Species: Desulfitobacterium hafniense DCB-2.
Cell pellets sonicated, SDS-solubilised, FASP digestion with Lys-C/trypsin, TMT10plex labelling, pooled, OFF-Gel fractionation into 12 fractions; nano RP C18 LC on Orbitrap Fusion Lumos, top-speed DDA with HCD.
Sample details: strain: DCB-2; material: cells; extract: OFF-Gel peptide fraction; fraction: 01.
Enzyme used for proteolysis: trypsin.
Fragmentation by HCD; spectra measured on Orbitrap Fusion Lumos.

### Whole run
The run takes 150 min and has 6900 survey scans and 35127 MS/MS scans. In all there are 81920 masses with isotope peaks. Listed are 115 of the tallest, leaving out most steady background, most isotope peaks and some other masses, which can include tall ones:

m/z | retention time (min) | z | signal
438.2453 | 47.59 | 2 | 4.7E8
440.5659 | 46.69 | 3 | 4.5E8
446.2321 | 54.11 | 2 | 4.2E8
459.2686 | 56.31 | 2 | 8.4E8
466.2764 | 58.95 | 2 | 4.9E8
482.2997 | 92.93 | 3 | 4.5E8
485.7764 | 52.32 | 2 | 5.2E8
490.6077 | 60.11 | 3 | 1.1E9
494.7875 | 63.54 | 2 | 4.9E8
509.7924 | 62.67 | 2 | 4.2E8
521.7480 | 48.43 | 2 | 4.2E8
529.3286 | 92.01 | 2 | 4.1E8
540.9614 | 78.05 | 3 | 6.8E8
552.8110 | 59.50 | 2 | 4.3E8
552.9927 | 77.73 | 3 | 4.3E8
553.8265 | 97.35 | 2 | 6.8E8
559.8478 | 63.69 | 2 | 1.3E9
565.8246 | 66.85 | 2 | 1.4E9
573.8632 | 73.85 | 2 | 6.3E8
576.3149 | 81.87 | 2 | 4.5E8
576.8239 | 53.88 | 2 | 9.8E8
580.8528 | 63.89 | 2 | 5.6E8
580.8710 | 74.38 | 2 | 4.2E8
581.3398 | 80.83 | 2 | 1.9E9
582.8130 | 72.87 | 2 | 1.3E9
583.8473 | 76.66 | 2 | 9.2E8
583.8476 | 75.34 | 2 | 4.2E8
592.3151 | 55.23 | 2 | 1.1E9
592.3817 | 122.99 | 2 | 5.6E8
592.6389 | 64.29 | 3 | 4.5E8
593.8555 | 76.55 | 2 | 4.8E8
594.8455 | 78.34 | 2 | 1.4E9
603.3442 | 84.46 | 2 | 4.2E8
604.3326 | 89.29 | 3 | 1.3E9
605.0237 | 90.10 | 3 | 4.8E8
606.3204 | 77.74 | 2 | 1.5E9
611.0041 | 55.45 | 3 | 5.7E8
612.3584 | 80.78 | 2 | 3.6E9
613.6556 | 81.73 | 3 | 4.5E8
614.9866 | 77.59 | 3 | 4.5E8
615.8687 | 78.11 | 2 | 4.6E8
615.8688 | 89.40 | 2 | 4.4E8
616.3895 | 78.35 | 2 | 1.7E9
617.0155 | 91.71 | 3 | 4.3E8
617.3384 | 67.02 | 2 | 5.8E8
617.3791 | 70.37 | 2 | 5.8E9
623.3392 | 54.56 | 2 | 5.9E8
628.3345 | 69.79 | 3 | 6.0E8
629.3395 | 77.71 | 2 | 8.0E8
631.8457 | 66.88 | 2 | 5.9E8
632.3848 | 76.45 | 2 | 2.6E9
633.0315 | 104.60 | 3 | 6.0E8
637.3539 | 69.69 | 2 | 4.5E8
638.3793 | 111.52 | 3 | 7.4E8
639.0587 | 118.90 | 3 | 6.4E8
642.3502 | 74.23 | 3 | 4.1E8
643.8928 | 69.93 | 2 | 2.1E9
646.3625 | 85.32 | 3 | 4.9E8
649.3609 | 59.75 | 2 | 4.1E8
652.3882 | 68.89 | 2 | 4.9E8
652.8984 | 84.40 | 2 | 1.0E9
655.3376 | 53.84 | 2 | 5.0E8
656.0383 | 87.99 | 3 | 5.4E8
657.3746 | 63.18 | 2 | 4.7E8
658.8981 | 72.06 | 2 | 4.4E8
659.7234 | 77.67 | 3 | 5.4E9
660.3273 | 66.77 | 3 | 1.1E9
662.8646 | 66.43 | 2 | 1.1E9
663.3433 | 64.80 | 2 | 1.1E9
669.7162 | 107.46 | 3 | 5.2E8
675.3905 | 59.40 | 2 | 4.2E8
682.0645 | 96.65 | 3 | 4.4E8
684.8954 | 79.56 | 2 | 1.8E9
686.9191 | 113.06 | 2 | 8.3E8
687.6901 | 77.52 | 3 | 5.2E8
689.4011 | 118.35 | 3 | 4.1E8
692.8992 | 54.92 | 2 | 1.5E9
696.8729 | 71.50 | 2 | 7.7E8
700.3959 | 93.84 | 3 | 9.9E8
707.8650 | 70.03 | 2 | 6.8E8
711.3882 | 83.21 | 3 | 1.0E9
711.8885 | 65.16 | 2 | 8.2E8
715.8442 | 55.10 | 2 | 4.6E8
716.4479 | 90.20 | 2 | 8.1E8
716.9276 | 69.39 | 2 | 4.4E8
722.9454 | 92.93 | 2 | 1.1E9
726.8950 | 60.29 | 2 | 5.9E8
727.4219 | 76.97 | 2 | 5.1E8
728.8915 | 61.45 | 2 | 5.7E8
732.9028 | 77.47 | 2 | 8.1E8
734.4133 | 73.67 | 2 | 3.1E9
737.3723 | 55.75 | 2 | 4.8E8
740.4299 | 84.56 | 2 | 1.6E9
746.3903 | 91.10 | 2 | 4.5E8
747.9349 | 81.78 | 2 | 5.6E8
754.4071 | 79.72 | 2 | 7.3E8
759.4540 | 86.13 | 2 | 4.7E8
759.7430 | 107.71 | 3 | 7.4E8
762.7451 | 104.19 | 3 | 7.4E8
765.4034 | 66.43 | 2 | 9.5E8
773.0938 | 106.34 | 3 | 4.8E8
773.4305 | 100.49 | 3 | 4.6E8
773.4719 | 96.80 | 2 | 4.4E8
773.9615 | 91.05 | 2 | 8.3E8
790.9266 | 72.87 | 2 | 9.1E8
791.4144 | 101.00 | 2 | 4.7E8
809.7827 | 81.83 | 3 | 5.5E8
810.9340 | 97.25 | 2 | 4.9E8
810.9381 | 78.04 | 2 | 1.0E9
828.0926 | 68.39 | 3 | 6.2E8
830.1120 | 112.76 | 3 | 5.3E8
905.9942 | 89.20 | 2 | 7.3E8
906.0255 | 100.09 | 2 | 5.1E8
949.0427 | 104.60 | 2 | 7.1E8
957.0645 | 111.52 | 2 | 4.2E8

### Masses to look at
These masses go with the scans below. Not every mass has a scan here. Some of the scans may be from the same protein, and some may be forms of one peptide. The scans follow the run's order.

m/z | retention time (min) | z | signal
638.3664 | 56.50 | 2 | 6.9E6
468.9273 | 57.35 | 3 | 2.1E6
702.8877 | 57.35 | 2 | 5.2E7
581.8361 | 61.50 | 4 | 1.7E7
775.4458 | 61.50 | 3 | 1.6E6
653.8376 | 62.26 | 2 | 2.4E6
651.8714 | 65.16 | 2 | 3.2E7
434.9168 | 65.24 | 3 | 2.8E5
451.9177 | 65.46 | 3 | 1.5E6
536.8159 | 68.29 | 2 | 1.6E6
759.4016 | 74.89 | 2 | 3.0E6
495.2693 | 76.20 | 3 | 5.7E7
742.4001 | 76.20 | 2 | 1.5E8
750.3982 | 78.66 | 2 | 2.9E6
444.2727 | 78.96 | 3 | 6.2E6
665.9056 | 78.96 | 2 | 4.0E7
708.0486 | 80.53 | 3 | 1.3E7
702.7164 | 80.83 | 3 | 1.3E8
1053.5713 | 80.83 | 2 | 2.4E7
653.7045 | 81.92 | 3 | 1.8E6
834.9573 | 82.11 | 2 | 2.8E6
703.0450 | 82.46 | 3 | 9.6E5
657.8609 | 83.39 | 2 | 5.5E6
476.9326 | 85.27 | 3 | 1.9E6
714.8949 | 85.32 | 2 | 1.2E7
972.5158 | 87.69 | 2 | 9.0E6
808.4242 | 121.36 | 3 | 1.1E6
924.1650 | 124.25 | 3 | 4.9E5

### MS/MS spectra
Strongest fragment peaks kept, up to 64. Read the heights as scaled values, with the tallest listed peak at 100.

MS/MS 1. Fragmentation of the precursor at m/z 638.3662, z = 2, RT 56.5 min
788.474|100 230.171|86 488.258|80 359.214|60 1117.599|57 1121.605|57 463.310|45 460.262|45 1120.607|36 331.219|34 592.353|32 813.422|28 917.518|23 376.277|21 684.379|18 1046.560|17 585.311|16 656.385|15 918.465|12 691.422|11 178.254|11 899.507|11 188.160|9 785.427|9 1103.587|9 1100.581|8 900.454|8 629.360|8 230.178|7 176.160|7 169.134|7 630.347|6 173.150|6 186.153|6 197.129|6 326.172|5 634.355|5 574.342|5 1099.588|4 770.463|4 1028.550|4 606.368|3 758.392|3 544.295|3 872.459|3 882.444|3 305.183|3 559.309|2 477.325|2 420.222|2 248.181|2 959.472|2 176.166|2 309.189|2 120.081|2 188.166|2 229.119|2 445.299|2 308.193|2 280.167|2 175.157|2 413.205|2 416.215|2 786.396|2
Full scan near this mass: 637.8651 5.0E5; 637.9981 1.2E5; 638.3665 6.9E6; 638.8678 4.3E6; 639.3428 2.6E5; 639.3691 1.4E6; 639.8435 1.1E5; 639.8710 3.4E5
Leading candidate: (tmt)-EEPVESK(tmt)
ID confidence: firm
Ion assignments: 788.474 is y5 | 230.171 is intact tag | 488.258 is b2 | 359.214 is b1 | 463.310 is y2 | 460.262 is a2 | 331.219 is a1 | 592.353 is y3 | 813.422 is b5 | 917.518 is y6 | 376.277 is y1 | 684.379 is b4 | 585.311 is b3 | 656.385 is a4 | 691.422 is y4 | 899.507 is y6-H2O | 785.427 is a5 | 900.454 is b6 | 629.360 is parent-H2O^2 | 169.134 is int. PV-CO | 197.129 is int. PV | 326.172 is int. EPV | 574.342 is y3-H2O | 770.463 is y5-H2O | 872.459 is a6 | 882.444 is b6-H2O | 229.119 is int. VE | 445.299 is y2-H2O | 413.205 is int. PVES

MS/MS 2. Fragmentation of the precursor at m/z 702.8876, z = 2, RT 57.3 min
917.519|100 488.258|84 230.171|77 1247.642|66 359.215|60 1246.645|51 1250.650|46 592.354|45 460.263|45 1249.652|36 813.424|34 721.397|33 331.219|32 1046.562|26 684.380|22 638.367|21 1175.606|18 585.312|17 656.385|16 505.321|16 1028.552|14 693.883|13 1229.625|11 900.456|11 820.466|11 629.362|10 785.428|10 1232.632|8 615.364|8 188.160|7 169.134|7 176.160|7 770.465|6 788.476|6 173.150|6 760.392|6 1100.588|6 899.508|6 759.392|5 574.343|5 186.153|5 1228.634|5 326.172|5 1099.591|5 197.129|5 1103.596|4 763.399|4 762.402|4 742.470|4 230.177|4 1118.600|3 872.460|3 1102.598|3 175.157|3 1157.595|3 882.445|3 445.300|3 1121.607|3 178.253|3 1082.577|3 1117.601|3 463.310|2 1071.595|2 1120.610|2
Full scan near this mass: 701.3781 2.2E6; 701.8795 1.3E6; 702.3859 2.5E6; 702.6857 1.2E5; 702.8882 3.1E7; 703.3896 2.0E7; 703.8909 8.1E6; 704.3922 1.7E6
Relative to scan 1, the neutral mass is about 129.04 Da heavier. The peaks in common include scan 1's b1, b2, b3, b4, b5 and b6. Moved by the same mass: scan 1's y1 to 505.321 (y2 here), y2 to 592.354 (y3 here), y3 to 721.397 (y4 here), y4 to 820.466 (y5 here), y5 to 917.519 (y6 here).
Leading candidate: (tmt)-EEPVESK(tmt)E
ID confidence: firm
Ion assignments: 917.519 is y6 | 488.258 is b2 | 230.171 is intact tag | 359.215 is b1 | 592.354 is y3 | 460.263 is a2 | 813.424 is b5 | 721.397 is y4 | 331.219 is a1 | 1046.562 is y7 | 684.380 is b4 | 585.312 is b3 | 656.385 is a4 | 505.321 is y2 | 1028.552 is y7-H2O | 693.883 is parent-H2O^2 | 900.456 is b6 | 820.466 is y5 | 629.362 is b7^2 | 785.428 is a5 | 169.134 is int. PV-CO | 770.465 is int. PVESK(tmt) | 899.508 is y6-H2O | 574.343 is y3-H2O | 326.172 is int. EPV | 197.129 is int. PV | 872.460 is a6 | 882.445 is b6-H2O | 445.300 is int. SK(tmt)

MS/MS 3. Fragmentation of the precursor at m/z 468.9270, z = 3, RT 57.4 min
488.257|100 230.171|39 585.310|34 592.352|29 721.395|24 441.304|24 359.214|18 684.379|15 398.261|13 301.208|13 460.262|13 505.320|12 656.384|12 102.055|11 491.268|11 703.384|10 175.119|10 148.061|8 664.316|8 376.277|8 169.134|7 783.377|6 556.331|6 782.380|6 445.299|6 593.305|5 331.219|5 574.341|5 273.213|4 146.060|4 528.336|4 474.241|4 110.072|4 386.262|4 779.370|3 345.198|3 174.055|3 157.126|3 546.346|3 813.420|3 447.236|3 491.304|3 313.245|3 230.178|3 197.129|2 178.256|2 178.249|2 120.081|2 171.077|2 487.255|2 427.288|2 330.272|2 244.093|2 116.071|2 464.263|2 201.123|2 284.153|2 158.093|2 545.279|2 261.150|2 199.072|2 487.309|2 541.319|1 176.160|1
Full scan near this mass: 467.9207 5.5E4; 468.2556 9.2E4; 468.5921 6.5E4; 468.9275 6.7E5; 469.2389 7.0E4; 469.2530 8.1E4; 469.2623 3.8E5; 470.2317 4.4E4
Same neutral mass as scan 2, at another charge and at about the same time. Recurring here: scan 2's b1, b2, b3, b4, b5, y2, y3 and y4.
Leading candidate: (tmt)-EEPVESK(tmt)E
ID confidence: firm
Ion assignments: 488.257 is b2 | 230.171 is intact tag | 585.310 is b3 | 592.352 is y3 | 721.395 is y4 | 359.214 is b1 | 684.379 is b4 | 460.262 is a2 | 505.320 is y2 | 656.384 is a4 | 102.055 is imm. E | 703.384 is y4-H2O | 148.061 is y1 | 169.134 is int. PV-CO | 445.299 is int. SK(tmt) | 331.219 is a1 | 574.341 is y3-H2O | 813.420 is b5 | 197.129 is int. PV | 427.288 is int. SK(tmt)-H2O | 487.309 is y2-H2O

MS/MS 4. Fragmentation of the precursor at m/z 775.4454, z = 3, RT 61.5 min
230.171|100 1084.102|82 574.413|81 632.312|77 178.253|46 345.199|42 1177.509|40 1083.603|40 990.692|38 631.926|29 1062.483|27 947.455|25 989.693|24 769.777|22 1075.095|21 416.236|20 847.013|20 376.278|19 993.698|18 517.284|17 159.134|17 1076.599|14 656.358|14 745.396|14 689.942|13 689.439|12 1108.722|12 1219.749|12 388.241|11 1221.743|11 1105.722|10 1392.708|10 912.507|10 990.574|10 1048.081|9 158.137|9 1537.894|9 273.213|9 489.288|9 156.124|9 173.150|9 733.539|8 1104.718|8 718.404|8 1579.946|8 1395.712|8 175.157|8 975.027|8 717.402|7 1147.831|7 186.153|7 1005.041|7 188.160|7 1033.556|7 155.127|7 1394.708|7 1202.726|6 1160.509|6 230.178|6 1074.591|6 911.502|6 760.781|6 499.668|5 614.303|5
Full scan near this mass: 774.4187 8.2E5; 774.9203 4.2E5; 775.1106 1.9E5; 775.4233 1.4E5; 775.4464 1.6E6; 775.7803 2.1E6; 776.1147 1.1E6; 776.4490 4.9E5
Leading candidate: (tmt)-DATDLSDDDGK(tmt)K(tmt)K(tmt)
ID confidence: firm
Ion assignments: 230.171 is intact tag | 574.413 is y4^2 | 632.312 is b4 | 345.199 is b1 | 1177.509 is b9 | 631.926 is y5^2 | 1062.483 is b8 | 947.455 is b7 | 769.777 is parent-NH3^3 | 416.236 is b2 | 847.013 is y9^2 | 376.278 is y1 | 517.284 is b3 | 745.396 is b5 | 689.942 is y6^2 M+1 | 689.439 is y6^2 | 388.241 is a2 | 990.574 is y12^2 | 489.288 is a3 | 733.539 is y2 | 1579.946 is y8 | 975.027 is b12^2 | 717.402 is a5 | 614.303 is b4-H2O

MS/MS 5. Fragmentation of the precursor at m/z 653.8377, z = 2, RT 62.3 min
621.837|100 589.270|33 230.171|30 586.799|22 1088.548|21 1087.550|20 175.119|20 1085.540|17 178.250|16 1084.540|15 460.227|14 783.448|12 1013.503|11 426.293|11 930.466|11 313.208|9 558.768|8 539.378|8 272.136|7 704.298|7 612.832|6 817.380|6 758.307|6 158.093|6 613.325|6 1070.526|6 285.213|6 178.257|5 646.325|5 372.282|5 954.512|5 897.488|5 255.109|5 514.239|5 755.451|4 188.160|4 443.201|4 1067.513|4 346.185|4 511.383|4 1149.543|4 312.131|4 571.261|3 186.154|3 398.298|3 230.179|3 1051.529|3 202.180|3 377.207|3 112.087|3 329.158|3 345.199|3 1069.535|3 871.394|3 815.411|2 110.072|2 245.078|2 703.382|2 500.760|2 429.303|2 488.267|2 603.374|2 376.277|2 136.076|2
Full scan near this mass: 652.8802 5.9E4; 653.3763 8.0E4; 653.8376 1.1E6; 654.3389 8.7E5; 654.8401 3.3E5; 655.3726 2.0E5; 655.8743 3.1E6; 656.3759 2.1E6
Leading candidate: (tmt)-M(ox)LLDENGNR
ID confidence: firm
Ion assignments: 621.837 is parent-CH4SO^2 | 589.270 is y5 | 230.171 is intact tag | 175.119 is y1 | 460.227 is y4 | 783.448 is b5-CH4SO | 426.293 is b2-CH4SO | 930.466 is y8 | 539.378 is b3-CH4SO | 272.136 is y2-NH3 | 704.298 is y6 | 817.380 is y7 | 158.093 is y1-NH3 | 954.512 is b7-CH4SO | 897.488 is b6-CH4SO | 443.201 is y4-NH3 | 346.185 is y3 | 571.261 is y5-H2O | 377.207 is b1 | 112.087 is imm. R-NH3 | 329.158 is y3-NH3 | 603.374 is b3

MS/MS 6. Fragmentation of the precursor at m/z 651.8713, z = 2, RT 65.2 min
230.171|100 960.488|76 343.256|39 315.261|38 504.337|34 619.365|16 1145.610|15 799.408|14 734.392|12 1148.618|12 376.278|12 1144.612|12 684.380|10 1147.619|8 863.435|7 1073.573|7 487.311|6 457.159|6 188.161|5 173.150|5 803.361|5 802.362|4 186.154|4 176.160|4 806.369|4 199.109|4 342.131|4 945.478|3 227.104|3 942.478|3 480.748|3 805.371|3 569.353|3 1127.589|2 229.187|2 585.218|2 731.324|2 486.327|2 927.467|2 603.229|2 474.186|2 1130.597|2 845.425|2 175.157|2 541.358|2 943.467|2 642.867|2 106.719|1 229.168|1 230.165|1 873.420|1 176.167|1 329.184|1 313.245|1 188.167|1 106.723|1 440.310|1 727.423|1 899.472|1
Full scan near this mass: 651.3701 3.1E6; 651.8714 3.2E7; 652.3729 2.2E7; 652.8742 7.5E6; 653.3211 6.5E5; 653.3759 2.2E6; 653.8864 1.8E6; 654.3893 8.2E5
Leading candidate: (tmt)-LPEDDQK(tmt)
ID confidence: firm
Ion assignments: 230.171 is intact tag | 960.488 is y6 | 343.256 is b1 | 315.261 is a1 | 504.337 is y2 | 619.365 is y3 | 799.408 is b5 | 734.392 is y4 | 376.278 is y1 | 684.380 is b4 | 863.435 is y5 | 487.311 is y2-NH3 | 457.159 is int. PEDD | 199.109 is int. PE-CO | 342.131 is int. PED | 227.104 is int. PE | 942.478 is y6-H2O | 480.748 is y6^2 | 569.353 is b3 | 585.218 is int. PEDDQ | 486.327 is y2-H2O | 927.467 is b6 | 845.425 is y5-H2O | 541.358 is a3 | 943.467 is y6-NH3 | 642.867 is parent-H2O^2 | 440.310 is b2 | 899.472 is a6

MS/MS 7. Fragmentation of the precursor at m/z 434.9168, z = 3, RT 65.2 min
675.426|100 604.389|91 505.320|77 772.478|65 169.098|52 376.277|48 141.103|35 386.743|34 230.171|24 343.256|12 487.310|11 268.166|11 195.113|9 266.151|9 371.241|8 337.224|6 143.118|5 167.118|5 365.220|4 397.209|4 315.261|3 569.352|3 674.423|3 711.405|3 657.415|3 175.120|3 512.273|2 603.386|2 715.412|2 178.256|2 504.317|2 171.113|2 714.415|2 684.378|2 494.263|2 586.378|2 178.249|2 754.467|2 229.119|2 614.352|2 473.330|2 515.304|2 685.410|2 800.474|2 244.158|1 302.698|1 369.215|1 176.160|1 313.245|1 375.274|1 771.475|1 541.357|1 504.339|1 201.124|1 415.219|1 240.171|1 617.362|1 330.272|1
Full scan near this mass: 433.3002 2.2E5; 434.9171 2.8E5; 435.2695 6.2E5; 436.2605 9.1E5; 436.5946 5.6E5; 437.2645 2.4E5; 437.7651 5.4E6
The same neutral mass as scan 6, at another charge and at about the same time. Recurring here: that scan's b1, b3, b4, y1 and y2.
Leading candidate: (tmt)-LPEDDQK(tmt)
ID confidence: good
Ion assignments: 376.277 is y1 | 230.171 is intact tag | 343.256 is b1 | 487.310 is y2-NH3 | 315.261 is a1 | 569.352 is b3 | 684.378 is b4 | 244.158 is y2-NH3^2 | 541.357 is a3 | 504.339 is y2

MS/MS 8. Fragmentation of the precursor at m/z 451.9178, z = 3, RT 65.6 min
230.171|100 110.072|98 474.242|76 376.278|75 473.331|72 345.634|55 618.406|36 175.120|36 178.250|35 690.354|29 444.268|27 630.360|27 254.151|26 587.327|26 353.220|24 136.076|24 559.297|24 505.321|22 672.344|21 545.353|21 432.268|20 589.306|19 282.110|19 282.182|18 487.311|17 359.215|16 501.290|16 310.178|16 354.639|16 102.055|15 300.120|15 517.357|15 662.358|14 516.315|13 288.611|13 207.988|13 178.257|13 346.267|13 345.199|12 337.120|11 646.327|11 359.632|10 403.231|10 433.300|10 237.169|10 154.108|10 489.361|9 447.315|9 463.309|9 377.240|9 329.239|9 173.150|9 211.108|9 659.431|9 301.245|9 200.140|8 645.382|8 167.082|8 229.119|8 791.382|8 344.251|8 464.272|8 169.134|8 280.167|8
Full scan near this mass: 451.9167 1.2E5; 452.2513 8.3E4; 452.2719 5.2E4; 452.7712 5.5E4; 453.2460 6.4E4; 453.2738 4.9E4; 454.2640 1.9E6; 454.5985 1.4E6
Leading candidate: (tmt)-EDIHNLVER
ID confidence: firm
Ion assignments: 230.171 is intact tag | 110.072 is imm. H | 474.242 is b2 | 175.120 is y1 | 630.360 is y5 | 587.327 is b3 | 359.215 is b1 | 102.055 is imm. E | 516.315 is y4 | 403.231 is y3

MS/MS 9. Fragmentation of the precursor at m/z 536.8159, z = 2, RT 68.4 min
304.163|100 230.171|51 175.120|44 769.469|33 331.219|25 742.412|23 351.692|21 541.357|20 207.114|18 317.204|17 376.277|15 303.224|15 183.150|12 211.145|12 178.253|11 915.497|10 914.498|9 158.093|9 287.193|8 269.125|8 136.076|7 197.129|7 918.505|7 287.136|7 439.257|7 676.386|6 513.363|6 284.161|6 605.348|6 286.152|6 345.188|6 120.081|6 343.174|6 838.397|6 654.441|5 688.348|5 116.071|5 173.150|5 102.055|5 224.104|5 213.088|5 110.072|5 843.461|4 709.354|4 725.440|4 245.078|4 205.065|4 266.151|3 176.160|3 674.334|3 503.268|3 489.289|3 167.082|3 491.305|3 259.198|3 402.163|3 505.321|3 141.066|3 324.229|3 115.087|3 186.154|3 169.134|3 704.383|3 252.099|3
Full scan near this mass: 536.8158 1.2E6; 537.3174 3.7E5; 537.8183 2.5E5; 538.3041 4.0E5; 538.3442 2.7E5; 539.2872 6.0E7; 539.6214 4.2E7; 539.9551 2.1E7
Leading candidate: (tmt)-TPLIDER
ID confidence: firm
Ion assignments: 304.163 is y2 | 230.171 is intact tag | 175.120 is y1 | 769.469 is b5 | 331.219 is b1 | 742.412 is y6 | 541.357 is b3 | 303.224 is a1 | 183.150 is int. PL-CO | 211.145 is int. PL | 158.093 is y1-NH3 | 287.136 is y2-NH3 | 439.257 is int. PLID | 513.363 is a3 | 286.152 is y2-H2O | 654.441 is b4 | 102.055 is imm. E | 245.078 is int. DE | 402.163 is y3-NH3 | 324.229 is int. PLI

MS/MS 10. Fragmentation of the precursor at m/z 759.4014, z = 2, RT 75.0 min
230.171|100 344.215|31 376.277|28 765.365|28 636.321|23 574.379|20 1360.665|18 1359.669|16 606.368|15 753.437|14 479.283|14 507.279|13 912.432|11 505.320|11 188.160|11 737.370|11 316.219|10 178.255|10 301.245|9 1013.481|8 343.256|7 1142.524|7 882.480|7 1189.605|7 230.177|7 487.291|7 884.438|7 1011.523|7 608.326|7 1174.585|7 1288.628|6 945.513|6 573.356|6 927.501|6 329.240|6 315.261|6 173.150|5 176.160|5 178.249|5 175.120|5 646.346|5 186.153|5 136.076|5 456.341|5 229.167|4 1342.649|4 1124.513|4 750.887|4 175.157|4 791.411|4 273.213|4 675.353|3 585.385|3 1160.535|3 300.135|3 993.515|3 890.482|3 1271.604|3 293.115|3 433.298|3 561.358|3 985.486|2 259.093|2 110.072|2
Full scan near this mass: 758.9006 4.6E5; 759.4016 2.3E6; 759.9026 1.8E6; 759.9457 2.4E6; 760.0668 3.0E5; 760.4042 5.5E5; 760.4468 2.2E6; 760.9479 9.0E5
Leading candidate: (tmt)-NYEEFTEK(tmt)
ID confidence: firm
Ion assignments: 230.171 is intact tag | 344.215 is b1 | 376.277 is y1 | 765.365 is b4 | 636.321 is b3 | 606.368 is y3 | 753.437 is y4 | 479.283 is a2 | 507.279 is b2 | 912.432 is b5 | 505.320 is y2 | 737.370 is a4 | 316.219 is a1 | 1013.481 is b6 | 1142.524 is b7 | 882.480 is y5 | 884.438 is a5 | 1011.523 is y6 | 608.326 is a3 | 1174.585 is y7 | 136.076 is imm. Y | 1124.513 is b7-H2O | 750.887 is parent-NH3^2 | 993.515 is y6-H2O | 293.115 is int. YE | 985.486 is a6 | 259.093 is int. EE

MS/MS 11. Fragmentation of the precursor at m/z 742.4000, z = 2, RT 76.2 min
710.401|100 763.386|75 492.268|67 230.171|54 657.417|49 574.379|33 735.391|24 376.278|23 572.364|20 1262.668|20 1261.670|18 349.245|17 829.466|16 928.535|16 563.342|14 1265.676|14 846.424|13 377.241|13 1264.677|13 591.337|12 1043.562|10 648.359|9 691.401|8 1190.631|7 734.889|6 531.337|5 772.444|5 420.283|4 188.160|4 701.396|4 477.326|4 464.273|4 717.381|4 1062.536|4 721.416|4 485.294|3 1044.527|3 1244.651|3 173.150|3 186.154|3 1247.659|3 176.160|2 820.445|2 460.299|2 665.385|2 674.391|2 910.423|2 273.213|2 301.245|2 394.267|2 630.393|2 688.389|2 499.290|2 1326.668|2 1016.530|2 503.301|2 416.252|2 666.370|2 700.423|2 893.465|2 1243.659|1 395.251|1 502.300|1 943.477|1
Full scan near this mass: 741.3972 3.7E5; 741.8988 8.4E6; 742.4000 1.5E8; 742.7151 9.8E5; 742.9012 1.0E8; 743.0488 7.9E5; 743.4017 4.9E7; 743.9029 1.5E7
Leading candidate: (tmt)-FDVGDM(ox)PTK(tmt)
ID confidence: firm
Ion assignments: 710.401 is parent-CH4SO^2 | 763.386 is b5 | 492.268 is b2 | 230.171 is intact tag | 657.417 is y4-CH4SO | 574.379 is y3 | 735.391 is a5 | 376.278 is y1 | 349.245 is a1 | 829.466 is y6-CH4SO | 928.535 is y7-CH4SO | 563.342 is a3 | 846.424 is b6-CH4SO | 377.241 is b1 | 591.337 is b3 | 1043.562 is y8-CH4SO | 648.359 is b4 | 772.444 is y5-CH4SO | 477.326 is y2 | 464.273 is a2 | 721.416 is y4 | 1044.527 is b8-CH4SO | 460.299 is y2-NH3 | 910.423 is b6 | 893.465 is y6 | 943.477 is b7-CH4SO

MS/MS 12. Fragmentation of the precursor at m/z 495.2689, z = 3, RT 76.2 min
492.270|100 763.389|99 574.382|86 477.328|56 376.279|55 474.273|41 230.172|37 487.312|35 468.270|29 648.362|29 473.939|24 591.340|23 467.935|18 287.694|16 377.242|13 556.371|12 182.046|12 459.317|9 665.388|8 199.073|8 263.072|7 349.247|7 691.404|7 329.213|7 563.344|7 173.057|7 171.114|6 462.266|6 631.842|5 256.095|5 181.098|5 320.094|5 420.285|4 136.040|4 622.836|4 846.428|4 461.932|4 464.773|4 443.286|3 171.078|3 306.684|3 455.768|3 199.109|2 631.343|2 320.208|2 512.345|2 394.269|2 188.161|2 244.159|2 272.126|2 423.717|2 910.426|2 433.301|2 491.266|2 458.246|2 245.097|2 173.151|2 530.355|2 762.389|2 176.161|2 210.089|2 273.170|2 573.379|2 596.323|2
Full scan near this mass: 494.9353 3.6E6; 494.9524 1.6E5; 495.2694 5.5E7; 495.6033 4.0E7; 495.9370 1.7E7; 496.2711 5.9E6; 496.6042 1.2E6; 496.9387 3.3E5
Same neutral mass as scan 11, in a different charge state and at about the same time. The peaks in common include scan 11's b2, b3, b4, b5, b6, y1, y2 and y3.
Leading candidate: (tmt)-FDVGDM(ox)PTK(tmt)
ID confidence: firm
Ion assignments: 492.270 is b2 | 763.389 is b5 | 574.382 is y3 | 477.328 is y2 | 376.279 is y1 | 474.273 is parent-CH4SO^3 M+1 | 230.172 is intact tag | 648.362 is b4 | 473.939 is parent-CH4SO^3 | 591.340 is b3 | 287.694 is y3^2 | 377.242 is b1 | 556.371 is y3-H2O | 459.317 is y2-H2O | 263.072 is int. DM(ox) | 349.247 is a1 | 563.344 is a3 | 173.057 is int. GD | 171.114 is int. PT-CO | 181.098 is int. PT-H2O | 320.094 is int. GDM(ox) | 846.428 is b6-CH4SO | 199.109 is int. PT | 272.126 is int. DVG | 910.426 is b6 | 245.097 is int. M(ox)P

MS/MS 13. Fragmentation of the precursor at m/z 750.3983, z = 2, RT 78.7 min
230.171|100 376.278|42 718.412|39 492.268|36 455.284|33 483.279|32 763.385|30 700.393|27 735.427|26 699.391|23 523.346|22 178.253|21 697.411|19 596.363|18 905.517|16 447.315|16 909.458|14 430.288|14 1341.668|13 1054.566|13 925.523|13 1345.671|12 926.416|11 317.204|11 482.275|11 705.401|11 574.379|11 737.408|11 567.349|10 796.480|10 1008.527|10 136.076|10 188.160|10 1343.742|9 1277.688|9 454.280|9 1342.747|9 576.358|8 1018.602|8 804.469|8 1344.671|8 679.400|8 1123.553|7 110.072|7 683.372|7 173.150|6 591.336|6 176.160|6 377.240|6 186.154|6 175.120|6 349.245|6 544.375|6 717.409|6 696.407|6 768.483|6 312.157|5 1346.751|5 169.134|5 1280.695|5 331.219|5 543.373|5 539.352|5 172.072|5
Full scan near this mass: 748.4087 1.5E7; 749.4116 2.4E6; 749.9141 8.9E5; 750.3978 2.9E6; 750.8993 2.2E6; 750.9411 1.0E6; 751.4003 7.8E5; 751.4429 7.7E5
Against scan 11, this peptide measures about 16.00 Da heavier. Recurring here: scan 11's b1, b2, b3, b5, y1 and y3. Moved by the same mass: that scan's b6 to 926.416, y4 to 737.408, y6 to 909.458.
Leading candidate: (tmt)-FDVGDM(diox)PTK(tmt)
ID confidence: good
Ion assignments: 230.171 is intact tag | 376.278 is y1 | 492.268 is b2 | 763.385 is b5 | 909.458 is y6 | 926.416 is b6 | 574.379 is y3 | 737.408 is y4 | 1008.527 is y7 | 1123.553 is y8 | 591.336 is b3 | 377.240 is b1 | 349.245 is a1

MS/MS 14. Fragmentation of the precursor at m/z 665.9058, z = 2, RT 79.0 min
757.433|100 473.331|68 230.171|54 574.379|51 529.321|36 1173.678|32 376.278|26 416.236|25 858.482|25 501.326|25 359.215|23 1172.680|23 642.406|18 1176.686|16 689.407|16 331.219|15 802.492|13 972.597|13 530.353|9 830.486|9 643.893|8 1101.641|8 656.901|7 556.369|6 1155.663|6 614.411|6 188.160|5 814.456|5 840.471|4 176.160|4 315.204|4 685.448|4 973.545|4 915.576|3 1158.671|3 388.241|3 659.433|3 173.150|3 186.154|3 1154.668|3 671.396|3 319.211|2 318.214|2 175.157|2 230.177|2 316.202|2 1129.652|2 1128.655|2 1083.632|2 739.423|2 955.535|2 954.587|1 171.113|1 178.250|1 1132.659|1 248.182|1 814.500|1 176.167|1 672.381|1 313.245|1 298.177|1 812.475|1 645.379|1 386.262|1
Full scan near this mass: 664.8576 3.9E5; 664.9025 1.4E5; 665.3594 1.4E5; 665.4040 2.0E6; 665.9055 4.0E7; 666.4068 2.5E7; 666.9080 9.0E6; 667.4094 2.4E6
Leading candidate: (tmt)-EGLLDTPK(tmt)
ID confidence: firm
Ion assignments: 757.433 is b5 | 473.331 is y2 | 230.171 is intact tag | 574.379 is y3 | 529.321 is b3 | 376.278 is y1 | 416.236 is b2 | 858.482 is b6 | 501.326 is a3 | 359.215 is b1 | 642.406 is b4 | 689.407 is y4 | 331.219 is a1 | 802.492 is y5 | 972.597 is y7 | 830.486 is a6 | 656.901 is parent-H2O^2 | 556.369 is y3-H2O | 614.411 is a4 | 840.471 is b6-H2O | 915.576 is y6 | 388.241 is a2 | 671.396 is y4-H2O | 739.423 is b5-H2O | 955.535 is b7 | 954.587 is y7-H2O | 171.113 is int. GL | 672.381 is y4-NH3

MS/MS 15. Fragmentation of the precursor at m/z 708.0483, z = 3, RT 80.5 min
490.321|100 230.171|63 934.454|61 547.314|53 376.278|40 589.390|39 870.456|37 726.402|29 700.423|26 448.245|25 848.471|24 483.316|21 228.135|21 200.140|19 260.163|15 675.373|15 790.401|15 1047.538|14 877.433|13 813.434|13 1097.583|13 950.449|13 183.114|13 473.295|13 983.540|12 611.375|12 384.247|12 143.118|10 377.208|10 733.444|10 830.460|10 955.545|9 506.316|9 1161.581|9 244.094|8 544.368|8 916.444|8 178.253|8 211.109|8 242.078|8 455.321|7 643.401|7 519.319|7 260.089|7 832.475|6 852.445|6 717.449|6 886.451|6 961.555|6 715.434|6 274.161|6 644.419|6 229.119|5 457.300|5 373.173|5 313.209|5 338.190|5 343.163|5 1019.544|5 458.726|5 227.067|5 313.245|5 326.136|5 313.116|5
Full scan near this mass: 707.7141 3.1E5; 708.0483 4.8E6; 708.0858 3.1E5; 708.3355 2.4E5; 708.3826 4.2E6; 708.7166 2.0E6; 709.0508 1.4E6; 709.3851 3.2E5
Leading candidate: (tmt)-M(diox)AVQDSGLNLDQVNK(tmt)
ID confidence: tentative
Ion assignments: 490.321 is y2 | 230.171 is intact tag | 376.278 is y1 | 589.390 is y3 | 700.423 is y4-NH3 | 950.449 is b7 | 473.295 is y2-NH3 | 242.078 is int. DSG-H2O | 260.089 is int. DSG | 832.475 is y5 | 717.449 is y4 | 373.173 is int. DSGL | 343.163 is int. VQD

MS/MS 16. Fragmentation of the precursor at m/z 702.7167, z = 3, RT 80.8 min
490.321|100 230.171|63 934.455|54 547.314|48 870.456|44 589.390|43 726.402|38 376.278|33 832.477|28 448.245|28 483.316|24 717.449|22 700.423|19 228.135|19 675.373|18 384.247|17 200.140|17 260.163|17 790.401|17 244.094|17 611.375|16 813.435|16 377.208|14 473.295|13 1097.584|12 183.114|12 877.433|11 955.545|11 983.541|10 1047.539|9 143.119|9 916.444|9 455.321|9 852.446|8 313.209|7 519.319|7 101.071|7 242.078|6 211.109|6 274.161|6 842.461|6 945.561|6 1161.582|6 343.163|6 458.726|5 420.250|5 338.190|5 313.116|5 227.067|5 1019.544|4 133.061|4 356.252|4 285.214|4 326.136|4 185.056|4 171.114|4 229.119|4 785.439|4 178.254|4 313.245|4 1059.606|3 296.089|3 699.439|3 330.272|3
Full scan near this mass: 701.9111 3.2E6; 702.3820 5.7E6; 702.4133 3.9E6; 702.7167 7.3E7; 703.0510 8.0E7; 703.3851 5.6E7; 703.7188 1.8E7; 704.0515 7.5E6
Leading candidate: (tmt)-M(ox)AVQDSGLNLDQVNK(tmt)
ID confidence: firm
Ion assignments: 490.321 is y2 | 230.171 is intact tag | 934.455 is b7 | 547.314 is b3 | 870.456 is b7-CH4SO | 589.390 is y3 | 726.402 is b5-CH4SO | 376.278 is y1 | 832.477 is y5 | 448.245 is b2 | 483.316 is b3-CH4SO | 717.449 is y4 | 700.423 is y4-NH3 | 228.135 is int. VQ | 675.373 is b4 | 384.247 is b2-CH4SO | 200.140 is int. VQ-CO | 790.401 is b5 | 244.094 is int. QD | 611.375 is b4-CH4SO | 813.435 is b6-CH4SO | 377.208 is b1 | 473.295 is y2-NH3 | 1097.584 is b9-CH4SO | 877.433 is b6 | 983.541 is b8-CH4SO | 1047.539 is b8 | 143.119 is int. AV-CO | 916.444 is b7-H2O | 519.319 is a3 | 101.071 is imm. Q | 945.561 is y6 | 1161.582 is b9 | 343.163 is int. VQD | 420.250 is a2 | 1019.544 is a8 | 171.114 is int. AV | 229.119 is int. LD | 1059.606 is y7 | 699.439 is y4-H2O

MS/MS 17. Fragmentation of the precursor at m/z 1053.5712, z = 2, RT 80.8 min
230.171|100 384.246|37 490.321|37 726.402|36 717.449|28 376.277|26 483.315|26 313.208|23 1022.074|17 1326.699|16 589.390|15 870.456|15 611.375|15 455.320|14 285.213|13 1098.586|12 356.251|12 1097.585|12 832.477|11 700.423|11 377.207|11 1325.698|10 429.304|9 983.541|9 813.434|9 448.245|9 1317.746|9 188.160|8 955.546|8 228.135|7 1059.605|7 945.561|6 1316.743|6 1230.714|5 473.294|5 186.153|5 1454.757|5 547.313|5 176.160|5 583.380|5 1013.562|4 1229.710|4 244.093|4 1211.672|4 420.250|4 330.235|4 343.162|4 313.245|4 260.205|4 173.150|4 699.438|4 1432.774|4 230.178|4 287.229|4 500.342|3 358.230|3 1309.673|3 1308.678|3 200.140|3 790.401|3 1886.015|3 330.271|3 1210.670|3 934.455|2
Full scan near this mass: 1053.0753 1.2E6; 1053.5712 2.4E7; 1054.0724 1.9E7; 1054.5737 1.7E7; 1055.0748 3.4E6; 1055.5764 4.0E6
Same neutral mass as scan 16, at another charge and at about the same time. Shared peaks include scan 16's b7, y1, y2, y3, y4, y5, y6 and y7.
Leading candidate: (tmt)-M(ox)AVQDSGLNLDQVNK(tmt)
ID confidence: firm
Ion assignments: 230.171 is intact tag | 384.246 is b2-CH4SO | 490.321 is y2 | 726.402 is b5-CH4SO | 717.449 is y4 | 376.277 is y1 | 483.315 is b3-CH4SO | 1326.699 is b11-CH4SO M+1 | 589.390 is y3 | 870.456 is b7-CH4SO | 611.375 is b4-CH4SO | 1098.586 is b9-CH4SO M+1 | 1097.585 is b9-CH4SO | 832.477 is y5 | 700.423 is y4-NH3 | 377.207 is b1 | 1325.698 is b11-CH4SO | 983.541 is b8-CH4SO | 813.434 is b6-CH4SO | 448.245 is b2 | 1317.746 is y10 M+1 | 1059.605 is y7 | 945.561 is y6 | 1316.743 is y10 | 1230.714 is y9 M+1 | 473.294 is y2-NH3 | 547.313 is b3 | 1229.710 is y9 | 420.250 is a2 | 343.162 is int. VQD | 699.438 is y4-H2O | 790.401 is b5 | 1210.670 is b10-CH4SO | 934.455 is b7

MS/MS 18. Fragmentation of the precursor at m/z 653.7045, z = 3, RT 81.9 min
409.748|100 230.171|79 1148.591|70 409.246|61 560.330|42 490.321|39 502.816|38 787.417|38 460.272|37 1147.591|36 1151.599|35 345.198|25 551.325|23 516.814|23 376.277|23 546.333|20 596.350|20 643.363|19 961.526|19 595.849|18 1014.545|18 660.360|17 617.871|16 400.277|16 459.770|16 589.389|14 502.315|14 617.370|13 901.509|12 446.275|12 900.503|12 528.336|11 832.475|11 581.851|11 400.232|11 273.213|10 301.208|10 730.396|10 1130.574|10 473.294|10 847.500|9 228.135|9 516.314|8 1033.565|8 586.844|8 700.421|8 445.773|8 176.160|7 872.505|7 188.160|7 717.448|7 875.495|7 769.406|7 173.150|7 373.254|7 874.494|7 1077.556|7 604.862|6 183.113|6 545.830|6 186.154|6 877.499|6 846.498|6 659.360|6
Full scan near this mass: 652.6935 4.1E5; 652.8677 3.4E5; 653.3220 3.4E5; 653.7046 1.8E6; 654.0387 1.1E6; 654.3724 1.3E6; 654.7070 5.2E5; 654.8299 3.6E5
Compared with scan 17, this peptide measures about 147.04 Da lighter. The peaks in common include scan 17's y1, y2, y3, y4 and y5. Moved by the same mass: that scan's b2 to 301.208 (b1 here), b3 to 400.277 (b2 here), b5 to 643.363 (b4 here), b7 to 787.417 (b6 here).
Leading candidate: (tmt)-AVQDSGLNLDQVNK(tmt)
ID confidence: firm
Ion assignments: 230.171 is intact tag | 490.321 is y2 | 787.417 is b6 | 376.277 is y1 | 643.363 is b4 | 1014.545 is b8 | 400.277 is b2 | 589.389 is y3 | 901.509 is b7 M+1 | 900.503 is b7 | 528.336 is b3 | 832.475 is y5 | 273.213 is a1 | 301.208 is b1 | 730.396 is b5 | 473.294 is y2-NH3 | 586.844 is y8^2 | 700.421 is y4-NH3 | 872.505 is a7 | 717.448 is y4 | 769.406 is b6-H2O

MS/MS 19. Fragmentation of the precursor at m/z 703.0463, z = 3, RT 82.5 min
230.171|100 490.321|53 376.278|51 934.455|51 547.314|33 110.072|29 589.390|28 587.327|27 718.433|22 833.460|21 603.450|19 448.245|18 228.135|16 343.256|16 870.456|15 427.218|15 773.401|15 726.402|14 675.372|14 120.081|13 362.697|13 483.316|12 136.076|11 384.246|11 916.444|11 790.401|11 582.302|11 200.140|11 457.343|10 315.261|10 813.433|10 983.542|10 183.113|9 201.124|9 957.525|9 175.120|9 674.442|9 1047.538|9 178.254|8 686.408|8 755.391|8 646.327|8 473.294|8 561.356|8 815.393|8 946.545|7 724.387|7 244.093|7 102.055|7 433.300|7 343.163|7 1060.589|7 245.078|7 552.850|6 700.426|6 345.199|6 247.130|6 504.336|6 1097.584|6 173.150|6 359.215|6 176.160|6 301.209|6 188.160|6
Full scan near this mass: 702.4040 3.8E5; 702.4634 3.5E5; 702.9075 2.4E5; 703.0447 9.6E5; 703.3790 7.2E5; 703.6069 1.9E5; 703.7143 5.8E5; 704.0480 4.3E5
Compared with scan 16, this peptide measures about 0.99 Da heavier. Shared peaks include scan 16's b3, b4, b5, b7, b8, y1, y2 and y3. Shifted by that mass: that scan's y4 to 718.433, y5 to 833.460, y6 to 946.545, y7 to 1060.589.
Leading candidate: (tmt)-M(ox)AVQDSGLNLDQ(deam)VNK(tmt)
ID confidence: firm
Ion assignments: 230.171 is intact tag | 490.321 is y2 | 376.278 is y1 | 934.455 is b7 | 547.314 is b3 | 589.390 is y3 | 718.433 is y4 | 833.460 is y5 | 448.245 is b2 | 870.456 is b7-CH4SO | 726.402 is b5-CH4SO | 675.372 is b4 | 483.316 is b3-CH4SO | 384.246 is b2-CH4SO | 916.444 is b7-H2O | 790.401 is b5 | 813.433 is b6-CH4SO | 983.542 is b8-CH4SO | 1047.538 is b8 | 473.294 is y2-NH3 | 946.545 is y6 | 343.163 is int. VQD | 1060.589 is y7 | 700.426 is y4-H2O | 1097.584 is b9-CH4SO

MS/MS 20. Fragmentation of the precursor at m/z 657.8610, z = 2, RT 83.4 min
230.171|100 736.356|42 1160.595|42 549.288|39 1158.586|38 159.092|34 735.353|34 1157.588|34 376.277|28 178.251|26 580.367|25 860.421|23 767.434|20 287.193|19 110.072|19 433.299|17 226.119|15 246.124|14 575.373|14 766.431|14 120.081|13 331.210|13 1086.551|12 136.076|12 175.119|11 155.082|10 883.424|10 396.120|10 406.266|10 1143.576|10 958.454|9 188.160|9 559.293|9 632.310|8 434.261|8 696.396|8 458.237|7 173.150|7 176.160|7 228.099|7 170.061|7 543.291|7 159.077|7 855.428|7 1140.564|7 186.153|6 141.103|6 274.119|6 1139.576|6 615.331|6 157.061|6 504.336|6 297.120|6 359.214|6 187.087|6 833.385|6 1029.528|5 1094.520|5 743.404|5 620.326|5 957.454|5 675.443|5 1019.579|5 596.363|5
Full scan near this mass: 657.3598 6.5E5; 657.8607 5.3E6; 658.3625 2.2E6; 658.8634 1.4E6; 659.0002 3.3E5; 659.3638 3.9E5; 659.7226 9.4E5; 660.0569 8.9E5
Leading candidate: (tmt)-GFDADFGK(tmt)
ID confidence: firm
Ion assignments: 230.171 is intact tag | 549.288 is b3 | 735.353 is b5 | 376.277 is y1 | 580.367 is y3 | 287.193 is b1 | 433.299 is y2 | 766.431 is y5 | 120.081 is imm. F | 406.266 is a2 | 434.261 is b2 | 620.326 is b4
Likely co-fragmented peptide: (tmt)-ESGEIDFSHSIPDVGR/3 at m/z 658.67, with 175.119 is y1 | 331.210 is y3 | 543.291 is y5 | 632.310 is b4 | 743.404 is y7 | 860.421 is b6 | 1094.520 is b8

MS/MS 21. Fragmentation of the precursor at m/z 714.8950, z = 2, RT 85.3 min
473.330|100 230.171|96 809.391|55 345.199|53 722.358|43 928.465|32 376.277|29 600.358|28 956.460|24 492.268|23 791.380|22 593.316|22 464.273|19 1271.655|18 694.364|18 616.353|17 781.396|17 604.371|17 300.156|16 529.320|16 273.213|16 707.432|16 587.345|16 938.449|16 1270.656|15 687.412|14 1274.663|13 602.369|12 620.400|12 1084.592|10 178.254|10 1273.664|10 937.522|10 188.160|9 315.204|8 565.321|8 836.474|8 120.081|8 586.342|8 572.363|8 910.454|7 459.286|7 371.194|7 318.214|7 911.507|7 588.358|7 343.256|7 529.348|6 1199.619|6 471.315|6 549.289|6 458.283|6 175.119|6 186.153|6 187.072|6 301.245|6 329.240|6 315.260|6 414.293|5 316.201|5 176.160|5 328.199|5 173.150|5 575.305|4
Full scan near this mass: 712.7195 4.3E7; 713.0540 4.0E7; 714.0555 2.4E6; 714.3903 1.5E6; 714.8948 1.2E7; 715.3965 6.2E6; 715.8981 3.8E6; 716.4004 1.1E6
Leading candidate: (tmt)-DFTESFPK(tmt)
ID confidence: firm
Ion assignments: 473.330 is y2 | 230.171 is intact tag | 809.391 is b5 | 345.199 is b1 | 722.358 is b4 | 928.465 is a6 | 376.277 is y1 | 956.460 is b6 | 492.268 is b2 | 791.380 is b5-H2O | 593.316 is b3 | 464.273 is a2 | 694.364 is a4 | 781.396 is a5 | 707.432 is y4 | 938.449 is b6-H2O | 620.400 is y3 | 1084.592 is y7 | 937.522 is y6 | 565.321 is a3 | 836.474 is y5 | 120.081 is imm. F | 575.305 is b3-H2O

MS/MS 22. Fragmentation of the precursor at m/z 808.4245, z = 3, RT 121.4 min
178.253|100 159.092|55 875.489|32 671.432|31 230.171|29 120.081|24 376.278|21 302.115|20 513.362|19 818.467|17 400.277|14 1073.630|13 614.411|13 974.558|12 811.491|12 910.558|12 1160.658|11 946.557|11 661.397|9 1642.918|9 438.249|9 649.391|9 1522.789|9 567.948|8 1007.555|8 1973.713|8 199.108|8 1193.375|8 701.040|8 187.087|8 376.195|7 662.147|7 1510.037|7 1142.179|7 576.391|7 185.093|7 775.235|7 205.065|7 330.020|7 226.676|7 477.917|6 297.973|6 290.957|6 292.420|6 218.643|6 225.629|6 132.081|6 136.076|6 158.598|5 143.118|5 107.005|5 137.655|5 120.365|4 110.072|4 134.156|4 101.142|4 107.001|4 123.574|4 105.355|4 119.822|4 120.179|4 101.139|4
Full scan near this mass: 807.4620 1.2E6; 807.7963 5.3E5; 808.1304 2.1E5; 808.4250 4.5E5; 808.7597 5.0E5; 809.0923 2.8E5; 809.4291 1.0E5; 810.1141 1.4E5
Leading candidate: (tmt)-AVITGM(ox)GVVSPVGSNLETFWN
ID confidence: good
Ion assignments: 159.092 is imm. W | 875.489 is b7 | 671.432 is b5 | 230.171 is intact tag | 120.081 is imm. F | 302.115 is y2-NH3 | 513.362 is b3 | 818.467 is b6 | 400.277 is b2 | 1073.630 is b9 | 614.411 is b4 | 974.558 is b8 | 811.491 is b7-CH4SO | 910.558 is b8-CH4SO | 1160.658 is b10 | 946.557 is a8

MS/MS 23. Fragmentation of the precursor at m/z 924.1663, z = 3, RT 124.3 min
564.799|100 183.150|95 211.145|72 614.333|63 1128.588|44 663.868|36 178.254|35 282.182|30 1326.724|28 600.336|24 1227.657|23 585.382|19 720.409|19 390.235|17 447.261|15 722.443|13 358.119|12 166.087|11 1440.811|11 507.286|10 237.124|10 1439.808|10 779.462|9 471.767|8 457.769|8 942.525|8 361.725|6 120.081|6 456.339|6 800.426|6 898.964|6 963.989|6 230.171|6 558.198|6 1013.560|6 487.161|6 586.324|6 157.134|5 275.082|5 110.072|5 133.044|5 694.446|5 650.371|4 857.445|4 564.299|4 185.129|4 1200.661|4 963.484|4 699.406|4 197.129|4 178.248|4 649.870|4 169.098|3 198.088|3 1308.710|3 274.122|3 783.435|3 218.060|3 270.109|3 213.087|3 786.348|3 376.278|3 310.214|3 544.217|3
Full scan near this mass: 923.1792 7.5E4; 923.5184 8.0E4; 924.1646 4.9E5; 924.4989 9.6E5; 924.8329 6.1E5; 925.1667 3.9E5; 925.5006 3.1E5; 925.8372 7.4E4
Leading candidate: (tmt)-LIEHGYADVVLC(cam)GGTEAPIVPLAF
ID confidence: firm
Ion assignments: 564.799 is b8^2 | 183.150 is int. PI-CO | 211.145 is int. PI | 614.333 is b9^2 | 1128.588 is b8 | 663.868 is b10^2 | 282.182 is int. API | 1326.724 is b10 | 1227.657 is b9 | 585.382 is b3 | 720.409 is b11^2 | 390.235 is b5^2 | 447.261 is y4 | 722.443 is b4 | 166.087 is y1 | 1440.811 is b11 M+1 | 507.286 is b7^2 | 237.124 is y2 | 1439.808 is b11 | 779.462 is b5 | 471.767 is b6^2 | 942.525 is b6 | 361.725 is b4^2 | 120.081 is imm. F | 456.339 is b2 | 800.426 is b12^2 | 898.964 is b15-H2O^2 | 963.989 is b16-H2O^2 M+1 | 230.171 is intact tag | 1013.560 is b7 | 157.134 is int. LA-CO | 275.082 is int. C(cam)GG | 110.072 is imm. H | 133.044 is imm. C(cam) | 694.446 is a4 | 857.445 is b14^2 | 185.129 is int. LA | 963.484 is b16-H2O^2 | 197.129 is int. VP | 169.098 is int. AP | 1308.710 is b10-H2O | 274.122 is int. LC(cam) | 218.060 is int. C(cam)G | 310.214 is int. PIV

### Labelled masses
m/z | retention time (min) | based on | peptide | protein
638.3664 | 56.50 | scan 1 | (tmt)-EEPVESK(tmt) | tatA
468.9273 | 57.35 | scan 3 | (tmt)-EEPVESK(tmt)E | tatA
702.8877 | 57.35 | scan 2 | (tmt)-EEPVESK(tmt)E | tatA
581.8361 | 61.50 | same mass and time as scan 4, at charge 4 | (tmt)-DATDLSDDDGK(tmt)K(tmt)K(tmt) | tatA
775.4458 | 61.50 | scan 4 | (tmt)-DATDLSDDDGK(tmt)K(tmt)K(tmt) | tatA
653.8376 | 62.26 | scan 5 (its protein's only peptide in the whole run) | (tmt)-M(ox)LLDENGNR | Type I phosphodiesterase/nucleotide pyrophosphatase (B8FV45) (rests on one peptide)
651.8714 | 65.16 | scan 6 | (tmt)-LPEDDQK(tmt) | DUF2281 domain-containing protein (B8FR27)
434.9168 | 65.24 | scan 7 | (tmt)-LPEDDQK(tmt) | DUF2281 domain-containing protein (B8FR27)
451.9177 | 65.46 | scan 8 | (tmt)-EDIHNLVER | DUF2281 domain-containing protein (B8FR27)
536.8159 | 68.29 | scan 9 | (tmt)-TPLIDER | TraB family protein (B8FW80)
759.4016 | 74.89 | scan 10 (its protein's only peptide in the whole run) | (tmt)-NYEEFTEK(tmt) | Metal dependent phosphohydrolase (B8FZD5) (rests on one peptide)
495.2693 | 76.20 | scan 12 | (tmt)-FDVGDM(ox)PTK(tmt) | 3-oxoacyl-[acyl-carrier-protein] synthase 2 (B8FRS0)
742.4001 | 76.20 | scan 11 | (tmt)-FDVGDM(ox)PTK(tmt) | 3-oxoacyl-[acyl-carrier-protein] synthase 2 (B8FRS0)
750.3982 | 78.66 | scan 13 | (tmt)-FDVGDM(diox)PTK(tmt) | 3-oxoacyl-[acyl-carrier-protein] synthase 2 (B8FRS0)
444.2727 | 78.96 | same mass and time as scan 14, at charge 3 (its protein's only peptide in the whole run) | (tmt)-EGLLDTPK(tmt) | folE (rests on one peptide)
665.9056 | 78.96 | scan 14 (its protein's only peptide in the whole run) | (tmt)-EGLLDTPK(tmt) | folE (rests on one peptide)
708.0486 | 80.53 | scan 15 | (tmt)-M(diox)AVQDSGLNLDQVNK(tmt) (only a guess) | 3-oxoacyl-[acyl-carrier-protein] synthase 2 (B8FRS0), if the peptide is right
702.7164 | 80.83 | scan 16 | (tmt)-M(ox)AVQDSGLNLDQVNK(tmt) | 3-oxoacyl-[acyl-carrier-protein] synthase 2 (B8FRS0)
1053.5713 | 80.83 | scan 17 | (tmt)-M(ox)AVQDSGLNLDQVNK(tmt) | 3-oxoacyl-[acyl-carrier-protein] synthase 2 (B8FRS0)
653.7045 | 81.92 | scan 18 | (tmt)-AVQDSGLNLDQVNK(tmt) | 3-oxoacyl-[acyl-carrier-protein] synthase 2 (B8FRS0)
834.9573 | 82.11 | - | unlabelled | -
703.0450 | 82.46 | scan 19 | (tmt)-M(ox)AVQDSGLNLDQ(deam)VNK(tmt) | 3-oxoacyl-[acyl-carrier-protein] synthase 2 (B8FRS0)
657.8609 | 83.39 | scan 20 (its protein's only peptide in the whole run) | (tmt)-GFDADFGK(tmt) | Fumarate reductase/succinate dehydrogenase flavoprotein domain protein (B8FZT9) (rests on one peptide)
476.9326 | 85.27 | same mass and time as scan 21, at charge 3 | (tmt)-DFTESFPK(tmt) | TraB family protein (B8FW80)
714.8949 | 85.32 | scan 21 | (tmt)-DFTESFPK(tmt) | TraB family protein (B8FW80)
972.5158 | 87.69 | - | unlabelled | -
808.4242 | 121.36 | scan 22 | (tmt)-AVITGM(ox)GVVSPVGSNLETFWN | 3-oxoacyl-[acyl-carrier-protein] synthase 2 (B8FRS0)
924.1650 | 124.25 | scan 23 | (tmt)-LIEHGYADVVLC(cam)GGTEAPIVPLAF | 3-oxoacyl-[acyl-carrier-protein] synthase 2 (B8FRS0)

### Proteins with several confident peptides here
- Scans 1, 2, 3 and 4: 3 peptides of Sec-independent protein translocase protein TatA (tatA, B8G0N0). These scans cover residues 44-56 and 74-81 of its 81 residues.
- Scans 6, 7 and 8: 2 peptides of DUF2281 domain-containing protein (Dhaf_3698, B8FR27). These scans cover residues 6-21 of its 85 residues.
- Scans 9 and 21: 2 peptides of TraB family protein (Dhaf_2666, B8FW80). These scans cover residues 180-187 and 190-196 of its 390 residues.
- Scans 11, 12, 13, 16, 17, 18, 19, 22 and 23: 5 peptides of 3-oxoacyl-[acyl-carrier-protein] synthase 2 (Dhaf_3814, B8FRS0). These scans cover residues 6-26, 41-49, 84-98 and 177-200 of its 412 residues. Scan 15 may belong here too.